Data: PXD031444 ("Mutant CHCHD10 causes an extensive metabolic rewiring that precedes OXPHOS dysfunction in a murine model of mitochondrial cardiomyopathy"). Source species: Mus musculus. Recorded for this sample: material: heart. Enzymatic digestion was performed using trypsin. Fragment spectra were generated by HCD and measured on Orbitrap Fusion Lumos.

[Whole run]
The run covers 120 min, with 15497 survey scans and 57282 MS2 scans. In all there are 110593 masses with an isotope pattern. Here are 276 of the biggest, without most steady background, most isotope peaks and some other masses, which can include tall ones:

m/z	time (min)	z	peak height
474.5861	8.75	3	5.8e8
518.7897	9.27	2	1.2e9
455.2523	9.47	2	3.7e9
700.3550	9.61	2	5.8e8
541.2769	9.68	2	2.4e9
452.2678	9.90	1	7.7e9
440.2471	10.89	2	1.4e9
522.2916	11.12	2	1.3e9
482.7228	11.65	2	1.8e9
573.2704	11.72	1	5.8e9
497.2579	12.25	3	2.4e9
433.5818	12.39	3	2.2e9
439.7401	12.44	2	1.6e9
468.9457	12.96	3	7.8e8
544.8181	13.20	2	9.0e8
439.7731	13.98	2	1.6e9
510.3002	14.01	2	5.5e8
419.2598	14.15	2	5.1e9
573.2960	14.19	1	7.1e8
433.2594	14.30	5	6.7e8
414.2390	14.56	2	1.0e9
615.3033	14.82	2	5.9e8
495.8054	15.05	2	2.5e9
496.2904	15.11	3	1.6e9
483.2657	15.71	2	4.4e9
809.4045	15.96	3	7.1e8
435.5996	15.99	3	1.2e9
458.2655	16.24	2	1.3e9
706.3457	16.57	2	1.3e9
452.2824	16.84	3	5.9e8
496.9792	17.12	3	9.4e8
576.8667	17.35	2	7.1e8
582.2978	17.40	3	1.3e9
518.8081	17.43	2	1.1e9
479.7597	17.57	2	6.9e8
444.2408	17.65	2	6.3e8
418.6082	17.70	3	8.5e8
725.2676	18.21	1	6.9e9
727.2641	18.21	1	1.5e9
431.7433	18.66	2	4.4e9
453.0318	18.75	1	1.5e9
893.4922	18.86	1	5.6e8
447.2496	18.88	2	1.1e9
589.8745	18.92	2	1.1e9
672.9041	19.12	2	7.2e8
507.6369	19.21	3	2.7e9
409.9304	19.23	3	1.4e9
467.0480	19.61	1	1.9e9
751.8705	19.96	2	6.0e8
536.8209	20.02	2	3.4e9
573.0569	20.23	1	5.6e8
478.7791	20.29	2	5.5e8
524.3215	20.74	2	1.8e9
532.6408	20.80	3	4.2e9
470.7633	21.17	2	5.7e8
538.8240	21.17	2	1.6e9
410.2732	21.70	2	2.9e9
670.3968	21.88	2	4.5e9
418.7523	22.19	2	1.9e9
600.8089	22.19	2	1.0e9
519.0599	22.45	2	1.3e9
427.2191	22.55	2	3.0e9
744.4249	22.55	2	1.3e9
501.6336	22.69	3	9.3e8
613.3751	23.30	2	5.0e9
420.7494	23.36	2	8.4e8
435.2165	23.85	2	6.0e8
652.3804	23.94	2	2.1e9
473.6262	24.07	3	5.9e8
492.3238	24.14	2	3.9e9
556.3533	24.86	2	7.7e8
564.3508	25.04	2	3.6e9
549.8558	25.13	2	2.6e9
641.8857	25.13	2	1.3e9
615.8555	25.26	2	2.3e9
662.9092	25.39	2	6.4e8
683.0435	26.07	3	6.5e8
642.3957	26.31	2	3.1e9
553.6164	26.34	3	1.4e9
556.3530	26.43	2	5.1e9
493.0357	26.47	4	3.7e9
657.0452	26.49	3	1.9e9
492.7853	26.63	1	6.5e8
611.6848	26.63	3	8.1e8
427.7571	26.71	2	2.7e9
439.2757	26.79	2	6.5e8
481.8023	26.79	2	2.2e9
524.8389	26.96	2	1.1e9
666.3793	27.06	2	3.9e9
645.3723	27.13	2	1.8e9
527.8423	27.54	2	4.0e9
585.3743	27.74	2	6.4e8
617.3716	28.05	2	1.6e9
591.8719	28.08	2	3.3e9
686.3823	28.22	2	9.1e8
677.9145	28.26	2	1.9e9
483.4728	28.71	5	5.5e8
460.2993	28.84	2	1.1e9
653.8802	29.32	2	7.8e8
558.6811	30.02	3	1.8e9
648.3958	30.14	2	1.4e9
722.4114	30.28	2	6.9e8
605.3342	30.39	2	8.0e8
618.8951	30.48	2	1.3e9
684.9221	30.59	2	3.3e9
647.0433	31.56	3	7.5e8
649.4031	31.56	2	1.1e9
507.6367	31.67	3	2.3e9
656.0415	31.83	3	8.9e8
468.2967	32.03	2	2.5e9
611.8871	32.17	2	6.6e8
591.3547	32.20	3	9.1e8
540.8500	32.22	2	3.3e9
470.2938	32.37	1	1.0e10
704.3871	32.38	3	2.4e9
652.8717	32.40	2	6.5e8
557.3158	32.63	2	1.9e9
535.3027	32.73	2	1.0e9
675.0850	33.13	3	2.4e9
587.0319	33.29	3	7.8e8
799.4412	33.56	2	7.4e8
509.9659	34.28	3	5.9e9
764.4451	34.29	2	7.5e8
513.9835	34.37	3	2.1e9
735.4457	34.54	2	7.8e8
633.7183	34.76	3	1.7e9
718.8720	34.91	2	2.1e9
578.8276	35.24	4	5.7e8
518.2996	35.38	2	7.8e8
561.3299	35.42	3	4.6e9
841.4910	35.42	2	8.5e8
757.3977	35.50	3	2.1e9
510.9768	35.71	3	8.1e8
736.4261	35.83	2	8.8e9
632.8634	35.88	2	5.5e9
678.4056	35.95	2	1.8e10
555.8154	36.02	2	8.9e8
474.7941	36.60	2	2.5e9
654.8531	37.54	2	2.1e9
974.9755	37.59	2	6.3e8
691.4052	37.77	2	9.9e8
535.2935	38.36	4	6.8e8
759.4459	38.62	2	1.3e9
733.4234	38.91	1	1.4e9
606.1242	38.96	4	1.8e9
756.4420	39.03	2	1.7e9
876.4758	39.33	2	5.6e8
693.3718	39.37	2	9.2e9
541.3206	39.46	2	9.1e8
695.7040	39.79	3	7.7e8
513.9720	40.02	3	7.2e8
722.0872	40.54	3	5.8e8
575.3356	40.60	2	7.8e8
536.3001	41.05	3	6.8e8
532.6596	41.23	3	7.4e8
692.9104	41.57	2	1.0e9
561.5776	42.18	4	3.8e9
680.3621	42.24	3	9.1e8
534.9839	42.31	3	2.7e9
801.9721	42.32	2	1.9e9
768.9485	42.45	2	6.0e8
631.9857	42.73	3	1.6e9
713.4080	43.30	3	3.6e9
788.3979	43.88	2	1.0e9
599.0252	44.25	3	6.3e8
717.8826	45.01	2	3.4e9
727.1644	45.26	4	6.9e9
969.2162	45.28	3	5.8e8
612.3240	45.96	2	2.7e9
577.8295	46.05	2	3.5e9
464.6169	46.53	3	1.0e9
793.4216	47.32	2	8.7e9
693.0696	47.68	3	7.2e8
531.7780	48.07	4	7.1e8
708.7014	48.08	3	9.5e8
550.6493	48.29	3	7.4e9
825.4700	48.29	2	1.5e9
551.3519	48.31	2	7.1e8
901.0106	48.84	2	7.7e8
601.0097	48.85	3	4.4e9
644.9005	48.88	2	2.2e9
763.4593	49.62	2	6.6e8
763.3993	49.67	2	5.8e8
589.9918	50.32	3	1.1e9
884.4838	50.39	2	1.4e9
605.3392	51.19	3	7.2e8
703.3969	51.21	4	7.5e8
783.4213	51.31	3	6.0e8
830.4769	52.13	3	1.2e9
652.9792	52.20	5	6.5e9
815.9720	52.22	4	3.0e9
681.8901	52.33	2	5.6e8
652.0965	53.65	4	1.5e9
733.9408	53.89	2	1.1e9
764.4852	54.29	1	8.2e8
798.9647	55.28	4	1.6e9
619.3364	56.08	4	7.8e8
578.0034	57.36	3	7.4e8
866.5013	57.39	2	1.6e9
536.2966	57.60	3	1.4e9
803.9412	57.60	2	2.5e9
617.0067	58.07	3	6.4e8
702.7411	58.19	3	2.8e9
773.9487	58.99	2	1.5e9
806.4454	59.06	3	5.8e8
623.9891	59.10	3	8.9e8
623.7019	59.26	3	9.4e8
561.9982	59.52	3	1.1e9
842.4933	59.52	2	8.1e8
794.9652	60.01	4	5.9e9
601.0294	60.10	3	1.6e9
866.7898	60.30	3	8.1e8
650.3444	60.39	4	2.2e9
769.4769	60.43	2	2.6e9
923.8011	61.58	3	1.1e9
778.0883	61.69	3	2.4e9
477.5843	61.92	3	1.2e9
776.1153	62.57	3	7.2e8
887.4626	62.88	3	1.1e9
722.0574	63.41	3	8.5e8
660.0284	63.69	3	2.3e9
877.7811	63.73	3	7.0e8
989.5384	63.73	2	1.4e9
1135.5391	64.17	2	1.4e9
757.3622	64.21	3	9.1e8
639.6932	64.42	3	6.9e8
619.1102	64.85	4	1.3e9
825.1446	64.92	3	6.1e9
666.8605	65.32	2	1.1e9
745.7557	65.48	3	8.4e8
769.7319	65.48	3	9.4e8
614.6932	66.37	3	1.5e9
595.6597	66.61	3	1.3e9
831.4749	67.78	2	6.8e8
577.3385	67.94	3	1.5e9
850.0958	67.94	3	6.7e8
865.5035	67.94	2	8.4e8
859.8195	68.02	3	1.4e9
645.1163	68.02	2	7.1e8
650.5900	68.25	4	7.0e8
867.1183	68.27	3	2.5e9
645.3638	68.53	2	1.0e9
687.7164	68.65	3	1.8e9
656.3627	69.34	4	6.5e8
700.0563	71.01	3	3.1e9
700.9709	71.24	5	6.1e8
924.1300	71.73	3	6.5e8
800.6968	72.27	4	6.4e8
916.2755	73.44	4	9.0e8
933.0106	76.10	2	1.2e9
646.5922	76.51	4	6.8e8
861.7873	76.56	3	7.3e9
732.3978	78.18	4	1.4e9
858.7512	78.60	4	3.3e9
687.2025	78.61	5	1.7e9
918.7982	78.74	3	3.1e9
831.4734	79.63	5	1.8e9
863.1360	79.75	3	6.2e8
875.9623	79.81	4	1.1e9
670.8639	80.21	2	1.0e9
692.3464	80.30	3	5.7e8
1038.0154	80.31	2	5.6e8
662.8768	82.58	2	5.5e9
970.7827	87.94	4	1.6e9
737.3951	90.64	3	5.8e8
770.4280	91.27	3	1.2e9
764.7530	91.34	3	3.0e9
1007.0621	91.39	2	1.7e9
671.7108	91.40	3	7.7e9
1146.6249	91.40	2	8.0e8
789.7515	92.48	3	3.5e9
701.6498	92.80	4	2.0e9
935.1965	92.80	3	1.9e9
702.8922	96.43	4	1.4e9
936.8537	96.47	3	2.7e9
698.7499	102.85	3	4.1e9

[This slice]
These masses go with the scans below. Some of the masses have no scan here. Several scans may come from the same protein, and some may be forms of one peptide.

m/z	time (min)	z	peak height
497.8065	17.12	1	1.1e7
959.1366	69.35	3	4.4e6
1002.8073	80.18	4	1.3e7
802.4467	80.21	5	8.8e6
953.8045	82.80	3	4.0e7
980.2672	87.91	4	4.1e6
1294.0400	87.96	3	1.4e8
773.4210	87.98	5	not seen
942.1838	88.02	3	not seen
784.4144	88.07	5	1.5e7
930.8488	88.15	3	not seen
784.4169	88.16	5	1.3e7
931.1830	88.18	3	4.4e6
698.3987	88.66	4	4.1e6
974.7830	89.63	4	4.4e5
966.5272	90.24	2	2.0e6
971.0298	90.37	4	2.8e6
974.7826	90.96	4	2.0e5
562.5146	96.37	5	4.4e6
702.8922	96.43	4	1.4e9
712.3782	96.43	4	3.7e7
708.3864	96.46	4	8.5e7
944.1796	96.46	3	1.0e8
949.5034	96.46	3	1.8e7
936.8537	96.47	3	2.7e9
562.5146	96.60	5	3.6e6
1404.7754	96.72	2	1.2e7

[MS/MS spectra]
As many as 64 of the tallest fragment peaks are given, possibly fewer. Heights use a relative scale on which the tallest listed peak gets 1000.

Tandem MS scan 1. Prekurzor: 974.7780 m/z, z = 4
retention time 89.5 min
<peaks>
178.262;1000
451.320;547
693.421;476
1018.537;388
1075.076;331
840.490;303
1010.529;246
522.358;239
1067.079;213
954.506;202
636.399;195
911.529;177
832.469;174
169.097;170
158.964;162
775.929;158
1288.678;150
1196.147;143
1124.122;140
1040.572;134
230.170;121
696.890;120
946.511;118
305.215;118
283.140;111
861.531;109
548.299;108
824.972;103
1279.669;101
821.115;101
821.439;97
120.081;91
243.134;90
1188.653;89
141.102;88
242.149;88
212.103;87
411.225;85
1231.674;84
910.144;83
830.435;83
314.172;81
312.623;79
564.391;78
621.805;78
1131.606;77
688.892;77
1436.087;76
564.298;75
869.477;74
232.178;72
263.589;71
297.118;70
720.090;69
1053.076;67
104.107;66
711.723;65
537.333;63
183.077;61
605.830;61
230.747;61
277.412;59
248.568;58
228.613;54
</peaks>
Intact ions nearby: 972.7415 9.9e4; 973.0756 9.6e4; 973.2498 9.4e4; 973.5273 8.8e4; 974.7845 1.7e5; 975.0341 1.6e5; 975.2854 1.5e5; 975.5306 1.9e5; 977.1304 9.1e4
Interpreted peaks: 451.320 y1, 693.421 y4, 1018.537 b13++, 1075.076 b14++, 840.490 y5, 522.358 y2, 954.506 b12++, 636.399 y3, 911.529 y6, 832.469 b10++, 169.097 int PA, 775.929 b9++, 1040.572 y7, 696.890 b7++, 305.215 tag ion, 283.140 int ANP, 548.299 b2, 1279.669 b18-NH3++, 120.081 F immonium, 243.134 int LE, 141.102 int PA-CO, 242.149 int QI, 212.103 int NP, 411.225 int PALE, 314.172 int ALE, 1131.606 b15++
Likeliest peptide: (+304.21)-ENP(+15.99)NANK(+304.21)GTLEDQIIQANPALEAFGNAK(+304.21) (confidence 45%); another sequence or form (confidence 55%)
From: Myosin-6 (Myh6, Q02566), if the peptide is right

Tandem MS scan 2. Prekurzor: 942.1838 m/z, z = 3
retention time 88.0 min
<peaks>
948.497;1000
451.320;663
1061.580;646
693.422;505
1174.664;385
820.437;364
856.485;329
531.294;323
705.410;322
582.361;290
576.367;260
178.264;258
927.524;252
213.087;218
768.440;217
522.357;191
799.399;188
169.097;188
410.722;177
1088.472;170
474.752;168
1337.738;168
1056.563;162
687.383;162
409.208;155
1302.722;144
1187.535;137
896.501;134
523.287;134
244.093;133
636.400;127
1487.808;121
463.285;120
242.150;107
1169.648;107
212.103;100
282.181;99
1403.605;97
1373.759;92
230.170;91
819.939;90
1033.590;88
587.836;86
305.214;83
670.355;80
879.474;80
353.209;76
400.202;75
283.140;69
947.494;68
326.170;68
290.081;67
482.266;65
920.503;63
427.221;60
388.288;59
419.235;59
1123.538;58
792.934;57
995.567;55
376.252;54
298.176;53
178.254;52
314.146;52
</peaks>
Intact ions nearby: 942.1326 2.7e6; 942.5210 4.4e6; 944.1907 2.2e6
Interpreted peaks: no ion series assigned
Likeliest peptide: unidentified

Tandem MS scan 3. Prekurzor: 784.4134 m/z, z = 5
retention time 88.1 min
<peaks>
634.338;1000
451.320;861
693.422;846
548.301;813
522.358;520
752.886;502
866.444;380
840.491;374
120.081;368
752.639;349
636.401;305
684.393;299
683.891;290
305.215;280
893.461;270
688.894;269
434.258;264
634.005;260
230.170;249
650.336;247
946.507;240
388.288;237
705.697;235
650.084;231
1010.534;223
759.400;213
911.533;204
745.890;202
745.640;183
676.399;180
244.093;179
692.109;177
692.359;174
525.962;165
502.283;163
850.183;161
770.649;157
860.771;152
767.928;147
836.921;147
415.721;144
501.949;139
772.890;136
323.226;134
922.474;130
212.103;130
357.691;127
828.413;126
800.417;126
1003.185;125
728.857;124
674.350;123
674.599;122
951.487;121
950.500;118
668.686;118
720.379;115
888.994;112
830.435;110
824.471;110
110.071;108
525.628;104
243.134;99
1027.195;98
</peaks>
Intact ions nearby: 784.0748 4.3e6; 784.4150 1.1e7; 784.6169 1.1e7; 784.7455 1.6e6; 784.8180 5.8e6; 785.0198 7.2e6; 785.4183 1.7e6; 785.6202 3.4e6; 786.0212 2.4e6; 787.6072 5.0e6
Interpreted peaks: 451.320 y1, 693.422 y4, 548.301 b2, 522.358 y2, 840.491 y5, 120.081 F immonium, 636.401 y3, 305.215 tag ion, 893.461 y14++, 688.894 b7++, 434.258 b1, 946.507 b12++, 1010.534 b13++, 759.400 b4, 911.533 y6, 676.399 y4-NH3, 244.093 int DQ, 767.928 b9++, 836.921 y13++, 772.890 y12++, 212.103 int NP, 828.413 y13-NH3++, 728.857 y11-NH3++, 888.994 b11++, 830.435 b5, 824.471 b10++, 243.134 int LE
Likeliest peptide: (+304.21)-ENPNANK(+304.21)GTLEDQIIQANPALEAFGNAK(+304.21), carrying a calcium ion in place of two protons (+37.947 Da) at an undetermined site (confidence 90%)
From: Myosin-6 (Myh6, Q02566)

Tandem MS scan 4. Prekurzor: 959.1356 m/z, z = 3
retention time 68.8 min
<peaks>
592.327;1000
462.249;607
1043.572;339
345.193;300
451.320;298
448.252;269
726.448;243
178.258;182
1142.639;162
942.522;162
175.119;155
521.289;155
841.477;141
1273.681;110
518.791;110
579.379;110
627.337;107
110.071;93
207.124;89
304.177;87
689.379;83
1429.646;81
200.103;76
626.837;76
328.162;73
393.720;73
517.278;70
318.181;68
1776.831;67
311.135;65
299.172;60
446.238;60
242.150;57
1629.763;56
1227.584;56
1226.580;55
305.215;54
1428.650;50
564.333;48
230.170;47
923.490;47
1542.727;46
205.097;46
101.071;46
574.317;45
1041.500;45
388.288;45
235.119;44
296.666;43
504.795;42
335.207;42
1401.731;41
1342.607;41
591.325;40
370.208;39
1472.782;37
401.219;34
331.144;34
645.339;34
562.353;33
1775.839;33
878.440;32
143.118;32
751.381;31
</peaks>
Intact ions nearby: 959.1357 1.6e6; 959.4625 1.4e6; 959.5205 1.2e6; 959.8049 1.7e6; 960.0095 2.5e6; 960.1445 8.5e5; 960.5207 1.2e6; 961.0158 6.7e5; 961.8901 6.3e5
Interpreted peaks: 592.327 b3, 462.249 b6++, 175.119 y1, 521.289 b2, 518.791 b7++, 627.337 b9-H2O++ iso1, 110.071 H immonium, 689.379 b4, 626.837 b9-H2O++, 1227.584 y10-CH4SO iso1, 1226.580 y10-CH4SO, 305.215 tag ion, 564.333 a3, 923.490 b6, 101.071 Q immonium, 574.317 b3-H2O, 1041.500 y8-CH4SO, 878.440 y7-CH4SO
Likeliest peptide: (+304.21)-SEAPPHIFSISDNAYQYM(+15.99)LTDR (confidence 90%)
From: Myosin-6 (Myh6, Q02566) (or a close relative)

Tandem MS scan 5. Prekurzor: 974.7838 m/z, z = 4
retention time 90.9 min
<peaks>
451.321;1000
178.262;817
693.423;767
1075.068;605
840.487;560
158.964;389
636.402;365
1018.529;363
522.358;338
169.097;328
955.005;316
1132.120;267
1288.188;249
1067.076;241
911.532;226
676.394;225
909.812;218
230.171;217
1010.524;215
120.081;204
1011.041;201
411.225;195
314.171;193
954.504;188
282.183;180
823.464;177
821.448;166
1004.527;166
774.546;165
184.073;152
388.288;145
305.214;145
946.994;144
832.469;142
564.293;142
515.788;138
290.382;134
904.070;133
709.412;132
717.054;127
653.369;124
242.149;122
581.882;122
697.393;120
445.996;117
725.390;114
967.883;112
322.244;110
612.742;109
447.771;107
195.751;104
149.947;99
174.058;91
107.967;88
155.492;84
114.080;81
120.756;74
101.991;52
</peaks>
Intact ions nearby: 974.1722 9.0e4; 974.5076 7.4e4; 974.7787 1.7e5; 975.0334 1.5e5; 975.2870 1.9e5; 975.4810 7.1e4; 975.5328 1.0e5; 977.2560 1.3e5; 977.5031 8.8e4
Interpreted peaks: no ion series assigned
Likeliest peptide: no confident match

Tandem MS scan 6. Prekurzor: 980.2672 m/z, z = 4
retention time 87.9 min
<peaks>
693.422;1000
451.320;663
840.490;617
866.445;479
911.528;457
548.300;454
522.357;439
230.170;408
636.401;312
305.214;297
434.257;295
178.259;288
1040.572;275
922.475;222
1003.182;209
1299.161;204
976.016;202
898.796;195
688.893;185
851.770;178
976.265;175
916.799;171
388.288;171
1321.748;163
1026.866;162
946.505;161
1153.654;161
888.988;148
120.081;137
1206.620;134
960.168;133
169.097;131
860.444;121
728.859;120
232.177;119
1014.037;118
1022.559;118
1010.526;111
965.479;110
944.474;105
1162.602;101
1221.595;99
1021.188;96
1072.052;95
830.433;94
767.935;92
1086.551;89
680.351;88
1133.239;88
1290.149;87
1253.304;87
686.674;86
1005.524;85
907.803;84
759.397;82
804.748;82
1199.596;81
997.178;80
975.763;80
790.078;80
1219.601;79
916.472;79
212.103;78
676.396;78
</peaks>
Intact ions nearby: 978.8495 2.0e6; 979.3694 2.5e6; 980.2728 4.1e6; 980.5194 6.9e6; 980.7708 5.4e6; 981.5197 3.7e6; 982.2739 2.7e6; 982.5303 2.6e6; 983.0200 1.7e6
Interpreted peaks: no ion series assigned
Likeliest peptide: not identified

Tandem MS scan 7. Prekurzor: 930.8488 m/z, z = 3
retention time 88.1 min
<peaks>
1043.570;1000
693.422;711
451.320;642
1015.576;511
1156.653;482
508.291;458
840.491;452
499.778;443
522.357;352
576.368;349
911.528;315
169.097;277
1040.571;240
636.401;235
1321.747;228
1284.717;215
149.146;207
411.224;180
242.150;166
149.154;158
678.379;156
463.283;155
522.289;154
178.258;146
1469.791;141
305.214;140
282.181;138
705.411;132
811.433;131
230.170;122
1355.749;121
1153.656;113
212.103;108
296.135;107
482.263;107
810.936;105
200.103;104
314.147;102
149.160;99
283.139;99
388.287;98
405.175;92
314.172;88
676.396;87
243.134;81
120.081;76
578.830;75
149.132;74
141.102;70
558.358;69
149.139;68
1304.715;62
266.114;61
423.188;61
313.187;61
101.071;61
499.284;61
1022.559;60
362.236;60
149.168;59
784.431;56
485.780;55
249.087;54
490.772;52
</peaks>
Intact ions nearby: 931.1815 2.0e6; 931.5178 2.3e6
Compared with scan 3, this peptide measures about 1127.51 Da lighter. Recurring here: that scan's y1, y2, y3, y4, y5 and y6.
Interpreted peaks: 1043.570 b7, 693.422 y4, 451.320 y1, 1015.576 a7, 1156.653 b8, 840.491 y5, 522.357 y2, 576.368 b3, 911.528 y6, 169.097 int PA, 1040.571 y7, 636.401 y3, 1321.747 y10, 1284.717 b9, 411.224 int PALE, 242.150 int QI, 463.283 b2, 1469.791 b11, 305.214 tag ion, 282.181 int PAL, 705.411 b4, 1355.749 b10, 1153.656 y8, 212.103 int NP, 482.263 int PALEA, 200.103 int QA, 314.147 int QAN, 283.139 int ANP, 405.175 int EAFG, 314.172 int ALE, 676.396 y4-NH3, 243.134 int LE, 120.081 F immonium, 141.102 int PA-CO, 558.358 b3-H2O, 1304.715 y10-NH3, 313.187 int IQA, 101.071 Q immonium, 1022.559 y7-H2O, 362.236 b1
Likeliest peptide: (+304.21)-GTLED(-18.01)QIIQANPALEAFGNAK(+304.21) (confidence 85%); another sequence or form (confidence 15%)
From: Myosin-6 (Myh6, Q02566) (or a close relative)

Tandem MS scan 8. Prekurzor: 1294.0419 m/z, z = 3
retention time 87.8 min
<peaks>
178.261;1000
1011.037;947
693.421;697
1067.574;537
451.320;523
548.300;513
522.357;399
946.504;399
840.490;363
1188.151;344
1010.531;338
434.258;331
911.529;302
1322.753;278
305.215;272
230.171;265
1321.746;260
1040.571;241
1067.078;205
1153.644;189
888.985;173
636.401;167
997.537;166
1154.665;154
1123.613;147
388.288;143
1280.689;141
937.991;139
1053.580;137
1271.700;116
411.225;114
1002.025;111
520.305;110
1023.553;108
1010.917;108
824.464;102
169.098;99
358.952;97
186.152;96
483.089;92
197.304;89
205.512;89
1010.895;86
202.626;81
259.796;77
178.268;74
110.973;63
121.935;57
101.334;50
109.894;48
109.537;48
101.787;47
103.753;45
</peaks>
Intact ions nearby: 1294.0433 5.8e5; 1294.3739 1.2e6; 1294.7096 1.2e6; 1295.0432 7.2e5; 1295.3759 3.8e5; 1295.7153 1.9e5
Compared with scan 3, the neutral mass is about 37.93 Da lighter. Shared peaks include that scan's b12++, b13++, y1, y2, y3, y4, y5 and y6.
Interpreted peaks: 693.421 y4, 451.320 y1, 548.300 b2, 522.357 y2, 946.504 b12++, 840.490 y5, 1010.531 b13++, 434.258 b1, 911.529 y6, 1322.753 y10 iso1, 305.215 tag ion, 1321.746 y10, 1040.571 y7, 1067.078 b14++, 1153.644 y8, 888.985 b11++, 636.401 y3, 1123.613 b15++, 937.991 b12-NH3++, 411.225 int PALE, 1002.025 b13-NH3++, 520.305 a2, 1023.553 y7-NH3, 824.464 b10++, 169.098 int PA
Likeliest peptide: (+304.21)-ENPNANK(+304.21)GTLEDQIIQANPALEAFGNAK(+304.21) (confidence 99%)
From: Myosin-6 (Myh6, Q02566)

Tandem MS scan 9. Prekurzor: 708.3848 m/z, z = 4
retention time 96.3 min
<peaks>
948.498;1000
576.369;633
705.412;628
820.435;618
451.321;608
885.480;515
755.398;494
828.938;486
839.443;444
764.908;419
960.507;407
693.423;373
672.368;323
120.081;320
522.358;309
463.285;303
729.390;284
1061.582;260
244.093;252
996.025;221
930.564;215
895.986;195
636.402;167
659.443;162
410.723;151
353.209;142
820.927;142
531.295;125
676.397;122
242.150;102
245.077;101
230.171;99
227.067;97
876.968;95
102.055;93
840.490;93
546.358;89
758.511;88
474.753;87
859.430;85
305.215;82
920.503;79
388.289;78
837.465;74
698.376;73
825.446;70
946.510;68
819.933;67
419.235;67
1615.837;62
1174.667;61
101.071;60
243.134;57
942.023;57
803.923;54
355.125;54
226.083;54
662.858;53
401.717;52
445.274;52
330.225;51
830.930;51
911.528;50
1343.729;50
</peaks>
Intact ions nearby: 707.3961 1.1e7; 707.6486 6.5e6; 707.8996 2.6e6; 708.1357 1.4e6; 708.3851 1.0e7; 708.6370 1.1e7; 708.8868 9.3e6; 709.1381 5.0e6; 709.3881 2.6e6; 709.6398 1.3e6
Compared with scan 7, the neutral mass is about 39.99 Da heavier. Recurring here: scan 7's b3, b4, y1, y2, y3, y4, y5 and y6.
Interpreted peaks: 948.498 b6, 576.369 b3, 705.412 b4, 820.435 b5, 451.321 y1, 885.480 y14++, 828.938 y13++, 764.908 y12++, 693.423 y4, 672.368 y10++, 120.081 F immonium, 522.358 y2, 463.285 b2, 729.390 y11++, 1061.582 b7, 244.093 int DQ, 636.402 y3, 676.397 y4-NH3, 242.150 int QI, 245.077 int ED, 227.067 int ED-H2O, 876.968 y14-NH3++, 102.055 E immonium, 840.490 y5, 305.215 tag ion, 920.503 a6, 819.933 y13-H2O++, 1174.667 b8, 101.071 Q immonium, 243.134 int LE, 942.023 y15++, 445.274 b2-H2O, 911.528 y6, 1343.729 y10
Likeliest peptide: (+304.21)-GTLEDQIIQANPALEAFGNAK(+304.21) and a sodium ion in place of a proton (+21.982 Da), position not fixed by the fragments (confidence 90%)
From: Myosin-6 (Myh6, Q02566) (or a close relative)

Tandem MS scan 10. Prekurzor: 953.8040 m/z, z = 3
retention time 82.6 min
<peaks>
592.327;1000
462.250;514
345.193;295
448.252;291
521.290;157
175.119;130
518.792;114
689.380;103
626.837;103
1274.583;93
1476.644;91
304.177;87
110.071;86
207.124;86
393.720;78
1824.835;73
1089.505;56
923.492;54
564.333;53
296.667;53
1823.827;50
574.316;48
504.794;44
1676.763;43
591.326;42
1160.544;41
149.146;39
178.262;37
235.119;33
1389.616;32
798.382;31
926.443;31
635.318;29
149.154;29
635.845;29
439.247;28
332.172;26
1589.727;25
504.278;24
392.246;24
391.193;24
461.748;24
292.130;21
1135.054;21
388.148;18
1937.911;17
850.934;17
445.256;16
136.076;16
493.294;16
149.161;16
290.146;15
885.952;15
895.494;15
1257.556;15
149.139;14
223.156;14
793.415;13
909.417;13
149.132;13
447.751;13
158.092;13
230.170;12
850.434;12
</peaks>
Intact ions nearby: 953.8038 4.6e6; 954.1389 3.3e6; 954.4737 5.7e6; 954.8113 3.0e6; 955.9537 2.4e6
Against scan 4, this peptide measures about 15.99 Da lighter. Recurring here: that scan's b2, b3, b4, b6, b6++, b7++ and y1.
Interpreted peaks: 592.327 b3, 462.250 b6++, 521.290 b2, 175.119 y1, 518.792 b7++, 689.380 b4, 626.837 b9-H2O++, 1274.583 y10, 1476.644 y12, 110.071 H immonium, 207.124 int PH-CO, 1824.835 y15 iso1, 1089.505 y8, 923.492 b6, 564.333 a3, 1823.827 y15, 574.316 b3-H2O, 1676.763 y14, 1160.544 y9, 235.119 int PH, 1389.616 y11, 798.382 y6, 926.443 y7, 635.318 y5, 635.845 b9++, 332.172 int PPH, 1589.727 y13, 504.278 y4, 392.246 b1, 391.193 y3, 292.130 int YQ, 388.148 int SDNA, 850.934 b13++ iso1, 445.256 int PPHI, 136.076 Y immonium, 493.294 a2, 290.146 y2, 885.952 b14++, 895.494 a6, 1257.556 y10-NH3, 793.415 b12++, 909.417 y7-NH3, 158.092 y1-NH3, 850.434 b13++
Likeliest peptide: (+304.21)-SEAPPHIFSISDNAYQYMLTDR (confidence 99%)
From: Myosin-6 (Myh6, Q02566) (or a close relative)

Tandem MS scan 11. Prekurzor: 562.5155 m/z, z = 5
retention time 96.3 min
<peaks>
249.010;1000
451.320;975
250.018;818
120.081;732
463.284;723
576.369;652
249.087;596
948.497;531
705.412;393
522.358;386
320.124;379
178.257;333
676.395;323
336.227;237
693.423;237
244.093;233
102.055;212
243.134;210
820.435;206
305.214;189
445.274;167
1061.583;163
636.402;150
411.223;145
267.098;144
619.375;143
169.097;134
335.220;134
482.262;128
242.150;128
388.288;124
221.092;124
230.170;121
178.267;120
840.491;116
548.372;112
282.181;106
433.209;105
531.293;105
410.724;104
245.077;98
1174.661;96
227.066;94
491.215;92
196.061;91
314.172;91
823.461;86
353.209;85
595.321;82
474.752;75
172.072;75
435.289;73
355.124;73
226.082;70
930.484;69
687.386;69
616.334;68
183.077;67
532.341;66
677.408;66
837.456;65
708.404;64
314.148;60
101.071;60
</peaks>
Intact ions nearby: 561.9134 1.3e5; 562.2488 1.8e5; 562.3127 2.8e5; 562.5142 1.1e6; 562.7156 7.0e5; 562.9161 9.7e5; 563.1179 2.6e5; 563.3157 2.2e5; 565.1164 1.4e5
Against scan 7, this peptide measures about 18.02 Da heavier. Recurring here: that scan's b2, b3, b4, y1, y2, y3, y4 and y5. Shifted by that mass: scan 7's b7 to 1061.583, b8 to 1174.661.
Interpreted peaks: 451.320 y1, 120.081 F immonium, 463.284 b2, 576.369 b3, 948.497 b6, 705.412 b4, 522.358 y2, 676.395 y4-NH3, 693.423 y4, 244.093 int DQ, 102.055 E immonium, 243.134 int LE, 820.435 b5, 305.214 tag ion, 445.274 b2-H2O, 1061.583 b7, 636.402 y3, 411.223 int PALE, 619.375 y3-NH3, 169.097 int PA, 482.262 int PALEA, 242.150 int QI, 840.491 y5, 548.372 a3, 282.181 int PAL, 245.077 int ED, 1174.661 b8, 227.066 int ED-H2O, 314.172 int ALE, 823.461 y5-NH3, 172.072 int GN, 435.289 a2, 930.484 b6-H2O, 314.148 int QAN, 101.071 Q immonium
Likeliest peptide: (+304.21)-GTLEDQIIQANPALEAFGNAK(+304.21) (confidence 99%)
From: Myosin-6 (Myh6, Q02566) (or a close relative)

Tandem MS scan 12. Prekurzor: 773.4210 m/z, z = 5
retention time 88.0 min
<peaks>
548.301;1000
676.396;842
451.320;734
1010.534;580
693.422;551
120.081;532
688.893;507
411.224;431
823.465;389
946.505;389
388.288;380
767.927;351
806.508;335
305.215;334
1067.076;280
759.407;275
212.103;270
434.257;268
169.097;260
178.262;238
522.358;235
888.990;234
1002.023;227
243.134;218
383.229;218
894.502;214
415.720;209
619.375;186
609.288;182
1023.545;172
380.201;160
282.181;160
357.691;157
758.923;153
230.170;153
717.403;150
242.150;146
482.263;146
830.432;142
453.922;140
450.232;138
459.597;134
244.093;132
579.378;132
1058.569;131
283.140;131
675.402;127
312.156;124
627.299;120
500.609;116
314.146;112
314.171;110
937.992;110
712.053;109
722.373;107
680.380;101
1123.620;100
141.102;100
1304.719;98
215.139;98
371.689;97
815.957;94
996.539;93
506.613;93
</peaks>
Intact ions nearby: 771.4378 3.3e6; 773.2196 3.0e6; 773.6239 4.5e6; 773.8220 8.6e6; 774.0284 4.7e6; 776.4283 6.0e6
Against scan 8, the neutral mass is about 17.04 Da lighter. The peaks in common include scan 8's b2, b11++, b12++, b13++, b14++, b15++, y1 and y2. Moved by the same mass: that scan's y3 to 619.375, y4 to 676.396, y5 to 823.465, y6 to 894.502, y7 to 1023.545.
Interpreted peaks: 548.301 b2, 676.396 y4, 451.320 y1, 1010.534 b13++, 120.081 F immonium, 688.893 b7++, 411.224 int PALE, 823.465 y5, 946.505 b12++, 767.927 b9++, 305.215 tag ion, 1067.076 b14++, 212.103 int NP, 434.257 b1, 169.097 int PA, 522.358 y2, 888.990 b11++, 1002.023 b13-NH3++, 243.134 int LE, 894.502 y6, 619.375 y3, 1023.545 y7, 282.181 int PAL, 758.923 b9-H2O++, 717.403 b8++, 242.150 int QI, 482.263 int PALEA, 830.432 b5, 244.093 int DQ, 1058.569 b14-NH3++, 283.140 int PNA, 314.146 int QAN, 314.171 int ALE, 937.992 b12-NH3++, 680.380 b7-NH3++, 1123.620 b15++, 141.102 int PA-CO, 1304.719 y10, 215.139 int TL, 815.957 b10-NH3++
Likeliest peptide: (+304.21)-ENPNANK(+304.21)GTLEDQIIQANPALEAFGN(-17.03)AK(+304.21) (confidence 75%); another sequence or form (confidence 25%)
From: Myosin-6 (Myh6, Q02566), if the peptide is right

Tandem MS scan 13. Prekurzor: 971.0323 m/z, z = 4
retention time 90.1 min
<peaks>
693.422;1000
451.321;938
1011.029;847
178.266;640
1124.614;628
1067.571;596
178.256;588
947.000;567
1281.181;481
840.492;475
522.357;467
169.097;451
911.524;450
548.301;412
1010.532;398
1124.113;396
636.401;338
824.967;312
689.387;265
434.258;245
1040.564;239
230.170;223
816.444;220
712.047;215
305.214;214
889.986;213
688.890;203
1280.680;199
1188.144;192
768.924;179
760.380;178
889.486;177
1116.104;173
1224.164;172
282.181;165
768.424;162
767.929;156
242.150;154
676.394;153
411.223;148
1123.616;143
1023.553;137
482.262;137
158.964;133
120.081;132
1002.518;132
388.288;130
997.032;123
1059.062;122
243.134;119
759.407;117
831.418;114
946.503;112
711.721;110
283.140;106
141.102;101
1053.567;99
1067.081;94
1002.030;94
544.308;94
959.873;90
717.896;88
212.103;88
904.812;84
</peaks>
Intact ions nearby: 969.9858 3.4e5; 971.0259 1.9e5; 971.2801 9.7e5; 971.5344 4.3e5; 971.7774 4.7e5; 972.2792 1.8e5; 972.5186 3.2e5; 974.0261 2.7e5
Compared with scan 8, the neutral mass is about 1.00 Da heavier. Recurring here: scan 8's b2, y1, y2, y3, y4, y5, y6 and y7. Moved by the same mass, divided by the ion's charge: scan 8's b10++ to 824.967, b11++ to 889.486, b12++ to 947.000, b13++ to 1011.029, b14++ to 1067.571.
Interpreted peaks: 693.422 y4, 451.321 y1, 1011.029 b13++, 1124.614 b15++ iso1, 1067.571 b14++, 947.000 b12++, 1281.181 b18++ iso1, 840.492 y5, 522.357 y2, 169.097 int PA, 911.524 y6, 548.301 b2, 1124.113 b15++, 636.401 y3, 824.967 b10++, 689.387 b7++, 434.258 b1, 1040.564 y7, 816.444 b10-NH3++, 305.214 tag ion, 889.986 b11++ iso1, 1280.680 b18++, 1188.144 b16++, 768.924 b9++ iso1, 760.380 b4, 889.486 b11++, 1224.164 y20++, 282.181 int PAL, 768.424 b9++, 242.150 int QI, 676.394 y4-NH3, 411.223 int PALE, 1023.553 y7-NH3, 482.262 int PALEA, 120.081 F immonium, 1002.518 b13-NH3++, 1059.062 b14-NH3++, 243.134 int LE, 831.418 b5, 283.140 int ANP, 141.102 int PA-CO, 1002.030 b13-H2O++, 717.896 b8++, 212.103 int NP
Likeliest peptide: (+304.21)-ENPN(+0.98)ANK(+304.21)GTLEDQIIQANPALEAFGNAK(+304.21) (confidence 95%)
From: Myosin-6 (Myh6, Q02566)

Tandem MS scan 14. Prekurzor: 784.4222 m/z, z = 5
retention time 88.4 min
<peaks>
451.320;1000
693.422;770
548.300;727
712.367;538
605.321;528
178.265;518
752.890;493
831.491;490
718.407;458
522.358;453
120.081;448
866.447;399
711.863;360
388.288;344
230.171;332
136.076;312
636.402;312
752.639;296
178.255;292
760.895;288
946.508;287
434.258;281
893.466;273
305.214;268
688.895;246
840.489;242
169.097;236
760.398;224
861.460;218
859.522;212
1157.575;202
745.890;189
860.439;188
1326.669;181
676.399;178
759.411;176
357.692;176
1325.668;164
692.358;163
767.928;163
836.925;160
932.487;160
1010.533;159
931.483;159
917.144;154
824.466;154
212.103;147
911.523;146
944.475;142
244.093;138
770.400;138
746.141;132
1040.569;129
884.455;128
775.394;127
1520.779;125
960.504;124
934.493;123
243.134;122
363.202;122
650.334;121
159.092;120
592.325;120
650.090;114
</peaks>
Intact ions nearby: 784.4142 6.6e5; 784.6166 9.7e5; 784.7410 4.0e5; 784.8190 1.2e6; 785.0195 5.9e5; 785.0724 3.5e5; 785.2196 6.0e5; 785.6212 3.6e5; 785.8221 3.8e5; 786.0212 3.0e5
Interpreted peaks: no ion series assigned
Likeliest peptide: not identified

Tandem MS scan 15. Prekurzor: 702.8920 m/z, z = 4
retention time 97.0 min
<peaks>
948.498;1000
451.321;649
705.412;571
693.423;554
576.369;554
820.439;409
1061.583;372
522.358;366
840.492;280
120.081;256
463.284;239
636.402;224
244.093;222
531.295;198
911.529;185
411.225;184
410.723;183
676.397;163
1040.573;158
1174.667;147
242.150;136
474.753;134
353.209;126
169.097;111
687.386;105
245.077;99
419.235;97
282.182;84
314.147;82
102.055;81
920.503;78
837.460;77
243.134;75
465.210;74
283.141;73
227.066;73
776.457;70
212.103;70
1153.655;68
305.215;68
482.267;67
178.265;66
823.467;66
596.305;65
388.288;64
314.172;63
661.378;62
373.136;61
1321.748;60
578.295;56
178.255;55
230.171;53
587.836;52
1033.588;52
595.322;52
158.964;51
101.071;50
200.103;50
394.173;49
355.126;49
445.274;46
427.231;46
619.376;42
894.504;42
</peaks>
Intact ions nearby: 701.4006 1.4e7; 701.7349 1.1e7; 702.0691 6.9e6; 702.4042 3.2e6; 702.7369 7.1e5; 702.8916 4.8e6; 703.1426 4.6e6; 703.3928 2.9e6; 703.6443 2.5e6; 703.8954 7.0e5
The same neutral mass as scan 11, at another charge. Recurring here: that scan's b6, b7, b8, y1, y2, y3, y4 and y5.
Interpreted peaks: 948.498 b6, 451.321 y1, 705.412 b4, 693.423 y4, 576.369 b3, 820.439 b5, 1061.583 b7, 522.358 y2, 840.492 y5, 120.081 F immonium, 463.284 b2, 636.402 y3, 244.093 int DQ, 911.529 y6, 411.225 int PALE, 676.397 y4-NH3, 1040.573 y7, 1174.667 b8, 242.150 int QI, 169.097 int PA, 245.077 int ED, 282.182 int PAL, 314.147 int QAN, 102.055 E immonium, 920.503 a6, 243.134 int LE, 283.141 int ANP, 227.066 int ED-H2O, 212.103 int NP, 1153.655 y8, 305.215 tag ion, 823.467 y5-NH3, 314.172 int ALE, 661.378 y10++, 373.136 int EDQ, 1321.748 y10, 1033.588 a7, 101.071 Q immonium, 200.103 int QA, 355.126 int EDQ-H2O, 445.274 b2-H2O, 427.231 int IQAN, 619.376 y3-NH3, 894.504 y6-NH3
Likeliest peptide: (+304.21)-GTLEDQIIQANPALEAFGNAK(+304.21) (confidence 99%)
From: Myosin-6 (Myh6, Q02566) (or a close relative)

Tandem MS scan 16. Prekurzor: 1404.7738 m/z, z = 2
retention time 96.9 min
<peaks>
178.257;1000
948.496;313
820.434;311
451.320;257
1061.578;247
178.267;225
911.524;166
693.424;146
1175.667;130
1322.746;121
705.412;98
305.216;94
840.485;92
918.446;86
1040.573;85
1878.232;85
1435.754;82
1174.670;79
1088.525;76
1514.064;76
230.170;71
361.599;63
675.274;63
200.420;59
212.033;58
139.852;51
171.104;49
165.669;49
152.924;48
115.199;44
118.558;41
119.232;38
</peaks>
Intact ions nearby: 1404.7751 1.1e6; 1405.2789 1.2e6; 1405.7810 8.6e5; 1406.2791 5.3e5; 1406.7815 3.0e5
The same neutral mass as scan 15, at another charge and at about the same time. The peaks in common include scan 15's b6, b7, b8, y1, y4, y5, y6 and y7.
Interpreted peaks: 948.496 b6, 820.434 b5, 451.320 y1, 1061.578 b7, 911.524 y6, 693.424 y4, 705.412 b4, 305.216 tag ion, 840.485 y5, 1040.573 y7, 1174.670 b8
Likeliest peptide: (+304.21)-GTLEDQIIQANPALEAFGNAK(+304.21) (confidence 99%)
From: Myosin-6 (Myh6, Q02566) (or a close relative)

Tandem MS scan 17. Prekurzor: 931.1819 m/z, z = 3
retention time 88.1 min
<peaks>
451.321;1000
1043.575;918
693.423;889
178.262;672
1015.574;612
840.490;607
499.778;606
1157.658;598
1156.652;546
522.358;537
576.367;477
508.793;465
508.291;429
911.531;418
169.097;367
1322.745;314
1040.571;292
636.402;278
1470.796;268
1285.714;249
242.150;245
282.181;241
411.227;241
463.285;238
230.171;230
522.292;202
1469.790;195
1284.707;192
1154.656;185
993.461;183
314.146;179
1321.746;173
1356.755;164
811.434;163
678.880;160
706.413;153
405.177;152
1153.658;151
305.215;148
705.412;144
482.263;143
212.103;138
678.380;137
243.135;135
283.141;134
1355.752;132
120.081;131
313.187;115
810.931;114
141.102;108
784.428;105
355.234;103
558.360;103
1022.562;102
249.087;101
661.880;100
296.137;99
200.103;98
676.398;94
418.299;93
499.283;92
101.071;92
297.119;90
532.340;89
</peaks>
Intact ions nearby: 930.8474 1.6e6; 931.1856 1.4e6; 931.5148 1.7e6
Against scan 16, this peptide measures about 17.01 Da lighter. The peaks in common include scan 16's b4, y1, y4, y5, y6 and y7.
Interpreted peaks: 451.321 y1, 693.423 y4, 840.490 y5, 522.358 y2, 576.367 b3, 911.531 y6, 169.097 int PA, 1040.571 y7, 636.402 y3, 1470.796 b11, 242.150 int IQ, 282.181 int PAL, 411.227 int PALE, 463.285 b2, 1154.656 y8 iso1, 314.146 int QAN, 1321.746 y10, 405.177 int EAFG, 1153.658 y8, 305.215 tag ion, 705.412 b4, 482.263 int PALEA, 212.103 int NP, 243.135 int LE, 283.141 int ANP, 120.081 F immonium, 313.187 int IQA, 141.102 int PA-CO, 355.234 int IIQ, 558.360 b3-H2O, 1022.562 y7-H2O, 200.103 int QA, 676.398 y4-NH3, 101.071 Q immonium
Likeliest peptide: (+304.21)-GTLEDQ(-17.03)IIQANPALEAFGNAK(+304.21) (confidence 65%); another sequence or form (confidence 35%)
From: Myosin-6 (Myh6, Q02566) (or a close relative), if the peptide is right

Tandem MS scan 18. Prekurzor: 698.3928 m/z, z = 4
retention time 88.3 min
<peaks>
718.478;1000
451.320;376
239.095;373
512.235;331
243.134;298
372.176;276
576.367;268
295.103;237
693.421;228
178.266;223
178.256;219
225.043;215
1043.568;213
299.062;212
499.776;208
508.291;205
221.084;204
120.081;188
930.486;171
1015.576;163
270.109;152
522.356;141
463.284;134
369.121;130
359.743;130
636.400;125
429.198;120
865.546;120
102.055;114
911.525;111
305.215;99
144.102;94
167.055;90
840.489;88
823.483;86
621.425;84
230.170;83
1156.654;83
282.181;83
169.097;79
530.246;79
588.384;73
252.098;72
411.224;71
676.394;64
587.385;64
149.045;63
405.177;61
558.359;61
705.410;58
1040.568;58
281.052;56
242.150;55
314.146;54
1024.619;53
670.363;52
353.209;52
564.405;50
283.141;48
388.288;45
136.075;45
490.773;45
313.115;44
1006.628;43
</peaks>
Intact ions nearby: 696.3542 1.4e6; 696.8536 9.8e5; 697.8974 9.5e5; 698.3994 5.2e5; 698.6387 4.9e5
Same neutral mass as scan 7, in a different charge state and at about the same time. The peaks in common include that scan's b8, y1, y2, y3, y4, y5, y6 and y7.
Interpreted peaks: 451.320 y1, 576.367 b3, 693.421 y4, 1043.568 b7, 120.081 F immonium, 930.486 b6, 1015.576 a7, 522.356 y2, 463.284 b2, 636.400 y3, 102.055 E immonium, 911.525 y6, 305.215 tag ion, 840.489 y5, 1156.654 b8, 282.181 int PAL, 411.224 int PALE, 676.394 y4-NH3, 405.177 int EAFG, 558.359 b3-H2O, 705.410 b4, 1040.568 y7, 314.146 int QAN, 283.141 int ANP
Likeliest peptide: (+304.21)-GTLED(-18.01)QIIQANPALEAFGNAK(+304.21) (confidence 85%); another sequence or form (confidence 15%)
From: Myosin-6 (Myh6, Q02566) (or a close relative)

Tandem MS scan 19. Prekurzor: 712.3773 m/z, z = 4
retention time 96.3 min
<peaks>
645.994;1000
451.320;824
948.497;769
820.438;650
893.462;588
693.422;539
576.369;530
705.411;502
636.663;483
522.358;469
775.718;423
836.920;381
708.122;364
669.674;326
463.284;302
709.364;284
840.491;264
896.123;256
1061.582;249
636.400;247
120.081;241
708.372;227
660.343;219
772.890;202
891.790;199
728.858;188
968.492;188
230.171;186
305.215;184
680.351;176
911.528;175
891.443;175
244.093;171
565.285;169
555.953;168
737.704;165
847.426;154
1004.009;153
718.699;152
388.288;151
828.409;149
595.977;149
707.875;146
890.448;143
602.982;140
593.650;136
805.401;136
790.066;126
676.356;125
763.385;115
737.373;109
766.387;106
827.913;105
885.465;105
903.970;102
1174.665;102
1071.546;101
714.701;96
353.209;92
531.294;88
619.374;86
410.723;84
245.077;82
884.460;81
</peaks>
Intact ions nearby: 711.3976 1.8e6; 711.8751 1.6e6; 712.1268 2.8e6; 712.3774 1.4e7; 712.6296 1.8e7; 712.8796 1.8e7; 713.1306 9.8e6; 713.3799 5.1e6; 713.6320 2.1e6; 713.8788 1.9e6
Compared with scan 11, the neutral mass is about 37.94 Da heavier. Shared peaks include scan 11's b6, b7, b8, y1, y2, y3, y4 and y5.
Interpreted peaks: 451.320 y1, 948.497 b6, 820.438 b5, 893.462 y14++, 693.422 y4, 576.369 b3, 705.411 b4, 522.358 y2, 836.920 y13++, 708.122 parent-NH3++++, 463.284 b2, 840.491 y5, 1061.582 b7, 636.400 y3, 120.081 F immonium, 708.372 parent-NH3++++ iso1, 772.890 y12++, 728.858 y11-NH3++, 305.215 tag ion, 680.351 y10++, 911.528 y6, 244.093 int DQ, 828.409 y13-NH3++, 707.875 parent-H2O++++, 737.373 y11++, 827.913 y13-H2O++, 1174.665 b8, 1071.546 y17++, 619.374 y3-NH3, 245.077 int ED, 884.460 y14-H2O++
Likeliest peptide: (+304.21)-GTLEDQIIQANPALEAFGNAK(+304.21) plus a calcium ion in place of two protons (+37.947 Da), site not determined (confidence 90%)
From: Myosin-6 (Myh6, Q02566) (or a close relative)

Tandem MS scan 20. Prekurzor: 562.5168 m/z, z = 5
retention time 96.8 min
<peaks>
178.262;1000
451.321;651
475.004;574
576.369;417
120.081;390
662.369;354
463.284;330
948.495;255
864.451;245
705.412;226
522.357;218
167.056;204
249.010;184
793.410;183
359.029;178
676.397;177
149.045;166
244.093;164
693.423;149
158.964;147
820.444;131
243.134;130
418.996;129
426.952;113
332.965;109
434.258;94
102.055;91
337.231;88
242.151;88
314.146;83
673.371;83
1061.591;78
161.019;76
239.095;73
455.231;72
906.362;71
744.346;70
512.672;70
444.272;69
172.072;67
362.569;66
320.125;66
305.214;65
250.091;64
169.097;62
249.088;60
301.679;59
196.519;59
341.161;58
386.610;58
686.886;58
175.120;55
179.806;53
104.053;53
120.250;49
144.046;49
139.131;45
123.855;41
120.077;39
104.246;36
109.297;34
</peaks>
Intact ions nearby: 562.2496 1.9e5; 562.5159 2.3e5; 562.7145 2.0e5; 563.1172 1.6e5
Same precursor as scan 11. Shared peaks include scan 11's b3, b4, b5, b6, b7, y1, y2 and y4.
Interpreted peaks: 451.321 y1, 576.369 b3, 120.081 F immonium, 463.284 b2, 948.495 b6, 705.412 b4, 522.357 y2, 676.397 y4-NH3, 693.423 y4, 820.444 b5, 102.055 E immonium, 314.146 int QAN, 1061.591 b7, 305.214 tag ion
Likeliest peptide: (+304.21)-GTLEDQIIQANPALEAFGNAK(+304.21) (confidence 90%)
From: Myosin-6 (Myh6, Q02566) (or a close relative)

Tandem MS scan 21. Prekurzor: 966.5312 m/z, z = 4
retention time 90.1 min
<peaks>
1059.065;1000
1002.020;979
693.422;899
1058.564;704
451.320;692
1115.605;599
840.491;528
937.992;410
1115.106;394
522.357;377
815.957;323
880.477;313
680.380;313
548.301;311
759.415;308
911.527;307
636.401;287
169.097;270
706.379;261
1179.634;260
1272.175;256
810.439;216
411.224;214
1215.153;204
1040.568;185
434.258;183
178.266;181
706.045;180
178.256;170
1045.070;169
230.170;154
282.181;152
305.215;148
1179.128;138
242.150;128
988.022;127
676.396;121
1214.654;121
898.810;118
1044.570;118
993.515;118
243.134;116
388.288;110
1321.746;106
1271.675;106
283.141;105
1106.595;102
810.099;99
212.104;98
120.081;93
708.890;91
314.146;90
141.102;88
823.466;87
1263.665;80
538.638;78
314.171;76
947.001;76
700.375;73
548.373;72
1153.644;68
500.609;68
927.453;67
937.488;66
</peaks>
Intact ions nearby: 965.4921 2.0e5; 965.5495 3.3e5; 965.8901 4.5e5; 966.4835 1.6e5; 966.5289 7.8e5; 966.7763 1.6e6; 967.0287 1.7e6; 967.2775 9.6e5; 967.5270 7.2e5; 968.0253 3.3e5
Interpreted peaks: 1059.065 b14++ iso1, 1002.020 b13++, 693.422 y4, 1058.564 b14++, 451.320 y1, 1115.605 b15++ iso1, 840.491 y5, 937.992 b12++, 1115.106 b15++, 522.357 y2, 815.957 b10++, 880.477 b11++, 680.380 b7++, 548.301 b2, 759.415 b9++, 911.527 y6, 636.401 y3, 169.097 int PA, 1179.634 b16++ iso1, 1272.175 b18++ iso1, 411.224 int PALE, 1215.153 y20-H2O++, 1040.568 y7, 434.258 b1, 282.181 int PAL, 305.215 tag ion, 1179.128 b16++, 242.150 int QI, 676.396 y4-NH3, 1214.654 b17++, 993.515 b13-NH3++, 243.134 int LE, 1321.746 y10, 1271.675 b18++, 283.141 int PNA, 1106.595 b15-NH3++, 212.104 int NP, 120.081 F immonium, 708.890 b8++, 314.146 int QAN, 141.102 int PA-CO, 823.466 y5-NH3, 314.171 int ALE, 700.375 b8-NH3++, 927.453 b6
Likeliest peptide: (+304.21)-ENPNAN(-17.03)K(+304.21)GTLEDQIIQANPALEAFGNAK(+304.21) (confidence 40%); (+304.21)-ENPN(-17.03)ANK(+304.21)GTLEDQIIQANPALEAFGNAK(+304.21) (confidence 35%); another sequence or form (confidence 25%)
From: Myosin-6 (Myh6, Q02566), if the peptide is right

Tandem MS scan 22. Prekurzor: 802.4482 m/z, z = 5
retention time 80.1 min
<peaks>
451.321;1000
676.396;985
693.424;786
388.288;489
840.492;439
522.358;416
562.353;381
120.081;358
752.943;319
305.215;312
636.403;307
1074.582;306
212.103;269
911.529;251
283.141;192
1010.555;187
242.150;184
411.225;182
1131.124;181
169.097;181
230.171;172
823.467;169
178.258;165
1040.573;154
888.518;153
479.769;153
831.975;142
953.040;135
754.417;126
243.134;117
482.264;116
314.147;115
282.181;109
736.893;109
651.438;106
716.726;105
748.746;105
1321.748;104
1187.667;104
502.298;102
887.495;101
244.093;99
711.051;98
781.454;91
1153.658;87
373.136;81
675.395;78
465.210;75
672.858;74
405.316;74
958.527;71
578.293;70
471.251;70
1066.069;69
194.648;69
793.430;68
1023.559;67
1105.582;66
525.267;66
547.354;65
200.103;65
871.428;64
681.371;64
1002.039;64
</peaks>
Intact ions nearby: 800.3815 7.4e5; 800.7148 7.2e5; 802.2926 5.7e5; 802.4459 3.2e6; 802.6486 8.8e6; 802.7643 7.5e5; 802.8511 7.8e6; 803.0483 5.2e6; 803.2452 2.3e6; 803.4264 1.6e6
Relative to scan 8, this peptide measures about 128.10 Da heavier. Recurring here: that scan's y2, y3, y4, y5, y6, y7, y8 and y10. Shifted by that mass, divided by the ion's charge: scan 8's b1 to 562.353 (b2 here), b2 to 676.396 (b3 here), b10++ to 888.518 (b11++ here), b11++ to 953.040 (b12++ here), b12++ to 1010.555 (b13++ here).
Interpreted peaks: 451.321 y1, 676.396 b3, 693.424 y4, 840.492 y5, 522.358 y2, 562.353 b2, 120.081 F immonium, 752.943 b8++, 305.215 tag ion, 636.403 y3, 1074.582 b14++, 212.103 int NP, 911.529 y6, 283.141 int PNA, 1010.555 b13++, 242.150 int QI, 411.225 int PALE, 1131.124 b15++, 169.097 int PA, 823.467 y5-NH3, 1040.573 y7, 888.518 b11++, 479.769 b6++, 831.975 b10++, 953.040 b12++, 754.417 b15+++, 243.134 int LE, 482.264 int PALEA, 314.147 int QAN, 282.181 int PAL, 716.726 b14+++, 1321.748 y10, 1187.667 b16++, 502.298 b8+++, 887.495 b5, 244.093 int EN, 781.454 b9++, 1153.658 y8, 373.136 int EDQ, 405.316 a1, 958.527 b6, 471.251 b6-NH3++, 1066.069 b14-NH3++, 547.354 int NK(+304.21), 200.103 int QA, 1002.039 b13-NH3++
Likeliest peptide: K(+304.21)ENPNANK(+304.21)GTLEDQIIQANPALEAFGNAK(+304.21) (confidence 80%); (+304.21)-KENPNANK(+304.21)GTLEDQIIQANPALEAFGNAK(+304.21) (confidence 20%)
From: Myosin-6 (Myh6, Q02566)

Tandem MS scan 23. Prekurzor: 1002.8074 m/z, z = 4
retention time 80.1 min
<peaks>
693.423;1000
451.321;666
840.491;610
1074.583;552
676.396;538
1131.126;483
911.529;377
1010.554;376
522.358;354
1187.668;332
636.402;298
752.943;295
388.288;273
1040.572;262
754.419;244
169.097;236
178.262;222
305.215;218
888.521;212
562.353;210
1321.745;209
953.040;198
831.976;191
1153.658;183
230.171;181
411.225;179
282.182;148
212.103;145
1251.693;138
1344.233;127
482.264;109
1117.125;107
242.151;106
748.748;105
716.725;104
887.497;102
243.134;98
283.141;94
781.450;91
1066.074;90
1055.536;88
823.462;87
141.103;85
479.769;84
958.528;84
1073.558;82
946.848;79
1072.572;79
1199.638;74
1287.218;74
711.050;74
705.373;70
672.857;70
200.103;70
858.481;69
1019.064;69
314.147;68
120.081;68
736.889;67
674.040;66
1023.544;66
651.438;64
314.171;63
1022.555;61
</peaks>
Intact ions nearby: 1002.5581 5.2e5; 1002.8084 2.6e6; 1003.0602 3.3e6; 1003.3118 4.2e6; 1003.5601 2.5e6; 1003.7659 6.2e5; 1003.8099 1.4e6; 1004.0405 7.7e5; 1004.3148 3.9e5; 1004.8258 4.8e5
Compared with scan 8, the neutral mass is about 128.10 Da heavier. Recurring here: scan 8's y2, y3, y4, y5, y6, y7, y8 and y10. Shifted by that mass, divided by the ion's charge: that scan's b1 to 562.353 (b2 here), b2 to 676.396 (b3 here), b10++ to 888.521 (b11++ here), b11++ to 953.040 (b12++ here), b12++ to 1010.554 (b13++ here).
Interpreted peaks: 693.423 y4, 451.321 y1, 840.491 y5, 1074.583 b14++, 676.396 b3, 1131.126 b15++, 911.529 y6, 1010.554 b13++, 522.358 y2, 1187.668 b16++, 636.402 y3, 752.943 b8++, 1040.572 y7, 754.419 b15+++, 169.097 int PA, 305.215 tag ion, 888.521 b11++, 562.353 b2, 1321.745 y10, 953.040 b12++, 831.976 b10++, 1153.658 y8, 411.225 int PALE, 282.182 int PAL, 212.103 int NP, 1251.693 b17++, 1344.233 b19++, 482.264 int PALEA, 242.151 int QI, 716.725 b14+++, 887.497 b5, 243.134 int LE, 283.141 int PNA, 781.450 b9++, 1066.074 b14-NH3++, 823.462 y5-NH3, 141.103 int PA-CO, 479.769 b6++, 958.528 b6, 1072.572 b7, 1287.218 b18++, 200.103 int QA, 858.481 b18+++, 314.147 int QAN, 120.081 F immonium, 674.040 b13+++, 1023.544 y7-NH3, 314.171 int ALE, 1022.555 y7-H2O
Likeliest peptide: K(+304.21)ENPNANK(+304.21)GTLEDQIIQANPALEAFGNAK(+304.21) (confidence 60%); (+304.21)-KENPNANK(+304.21)GTLEDQIIQANPALEAFGNAK(+304.21) (confidence 40%)
From: Myosin-6 (Myh6, Q02566)

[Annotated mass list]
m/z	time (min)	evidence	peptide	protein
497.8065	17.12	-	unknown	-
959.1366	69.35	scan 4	(+304.21)-SEAPPHIFSISDNAYQYM(+15.99)LTDR	Myh6 (or a close relative)
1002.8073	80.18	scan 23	K(+304.21)ENPNANK(+304.21)GTLEDQIIQANPALEAFGNAK(+304.21) (site uncertain)	Myh6
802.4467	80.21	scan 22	K(+304.21)ENPNANK(+304.21)GTLEDQIIQANPALEAFGNAK(+304.21) (site uncertain)	Myh6
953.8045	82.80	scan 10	(+304.21)-SEAPPHIFSISDNAYQYMLTDR	Myh6 (or a close relative)
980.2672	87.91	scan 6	unknown	-
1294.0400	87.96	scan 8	(+304.21)-ENPNANK(+304.21)GTLEDQIIQANPALEAFGNAK(+304.21)	Myh6
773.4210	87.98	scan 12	(+304.21)-ENPNANK(+304.21)GTLEDQIIQANPALEAFGN(-17.03)AK(+304.21) (uncertain)	Myh6, if the peptide is right
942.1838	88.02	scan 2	unknown	-
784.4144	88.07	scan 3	(+304.21)-ENPNANK(+304.21)GTLEDQIIQANPALEAFGNAK(+304.21) + a calcium ion in place of two protons (+37.947 Da) (site open)	Myh6
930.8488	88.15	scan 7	(+304.21)-GTLED(-18.01)QIIQANPALEAFGNAK(+304.21)	Myh6 (or a close relative)
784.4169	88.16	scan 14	unknown	-
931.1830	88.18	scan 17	(+304.21)-GTLEDQ(-17.03)IIQANPALEAFGNAK(+304.21) (uncertain)	Myh6 (or a close relative), if the peptide is right
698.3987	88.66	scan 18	(+304.21)-GTLED(-18.01)QIIQANPALEAFGNAK(+304.21)	Myh6 (or a close relative)
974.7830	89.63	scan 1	(+304.21)-ENP(+15.99)NANK(+304.21)GTLEDQIIQANPALEAFGNAK(+304.21) (only a guess)	Myh6, if the peptide is right
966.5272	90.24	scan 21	(+304.21)-ENPNAN(-17.03)K(+304.21)GTLEDQIIQANPALEAFGNAK(+304.21) (only a guess)	Myh6, if the peptide is right
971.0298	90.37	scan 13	(+304.21)-ENPN(+0.98)ANK(+304.21)GTLEDQIIQANPALEAFGNAK(+304.21)	Myh6
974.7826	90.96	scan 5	unknown	-
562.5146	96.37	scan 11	(+304.21)-GTLEDQIIQANPALEAFGNAK(+304.21)	Myh6 (or a close relative)
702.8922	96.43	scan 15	(+304.21)-GTLEDQIIQANPALEAFGNAK(+304.21)	Myh6 (or a close relative)
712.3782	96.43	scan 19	(+304.21)-GTLEDQIIQANPALEAFGNAK(+304.21) with a calcium ion in place of two protons (+37.947 Da); the site is not settled	Myh6 (or a close relative)
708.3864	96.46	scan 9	(+304.21)-GTLEDQIIQANPALEAFGNAK(+304.21), carrying a sodium ion in place of a proton (+21.982 Da) at an undetermined site	Myh6 (or a close relative)
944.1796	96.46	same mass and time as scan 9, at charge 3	(+304.21)-GTLEDQIIQANPALEAFGNAK(+304.21), carrying a sodium ion in place of a proton (+21.982 Da) at an undetermined site	Myh6 (or a close relative)
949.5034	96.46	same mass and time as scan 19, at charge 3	(+304.21)-GTLEDQIIQANPALEAFGNAK(+304.21) with a calcium ion in place of two protons (+37.947 Da) (unlocalised)	Myh6 (or a close relative)
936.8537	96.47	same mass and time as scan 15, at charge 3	(+304.21)-GTLEDQIIQANPALEAFGNAK(+304.21)	Myh6 (or a close relative)
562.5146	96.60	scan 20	(+304.21)-GTLEDQIIQANPALEAFGNAK(+304.21)	Myh6 (or a close relative)
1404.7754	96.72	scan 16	(+304.21)-GTLEDQIIQANPALEAFGNAK(+304.21)	Myh6 (or a close relative)

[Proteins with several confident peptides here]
- Scans 3, 4, 7, 8, 9, 10, 11, 13, 15, 16, 18, 19, 20, 22 and 23: 4 peptides of Myosin-6 (Myh6, Q02566). These scans cover residues 148-169 and 207-235 of its 1938 residues. 2 of the peptides could also come from a close relative. Scans 1, 12, 17 and 21 may belong here too.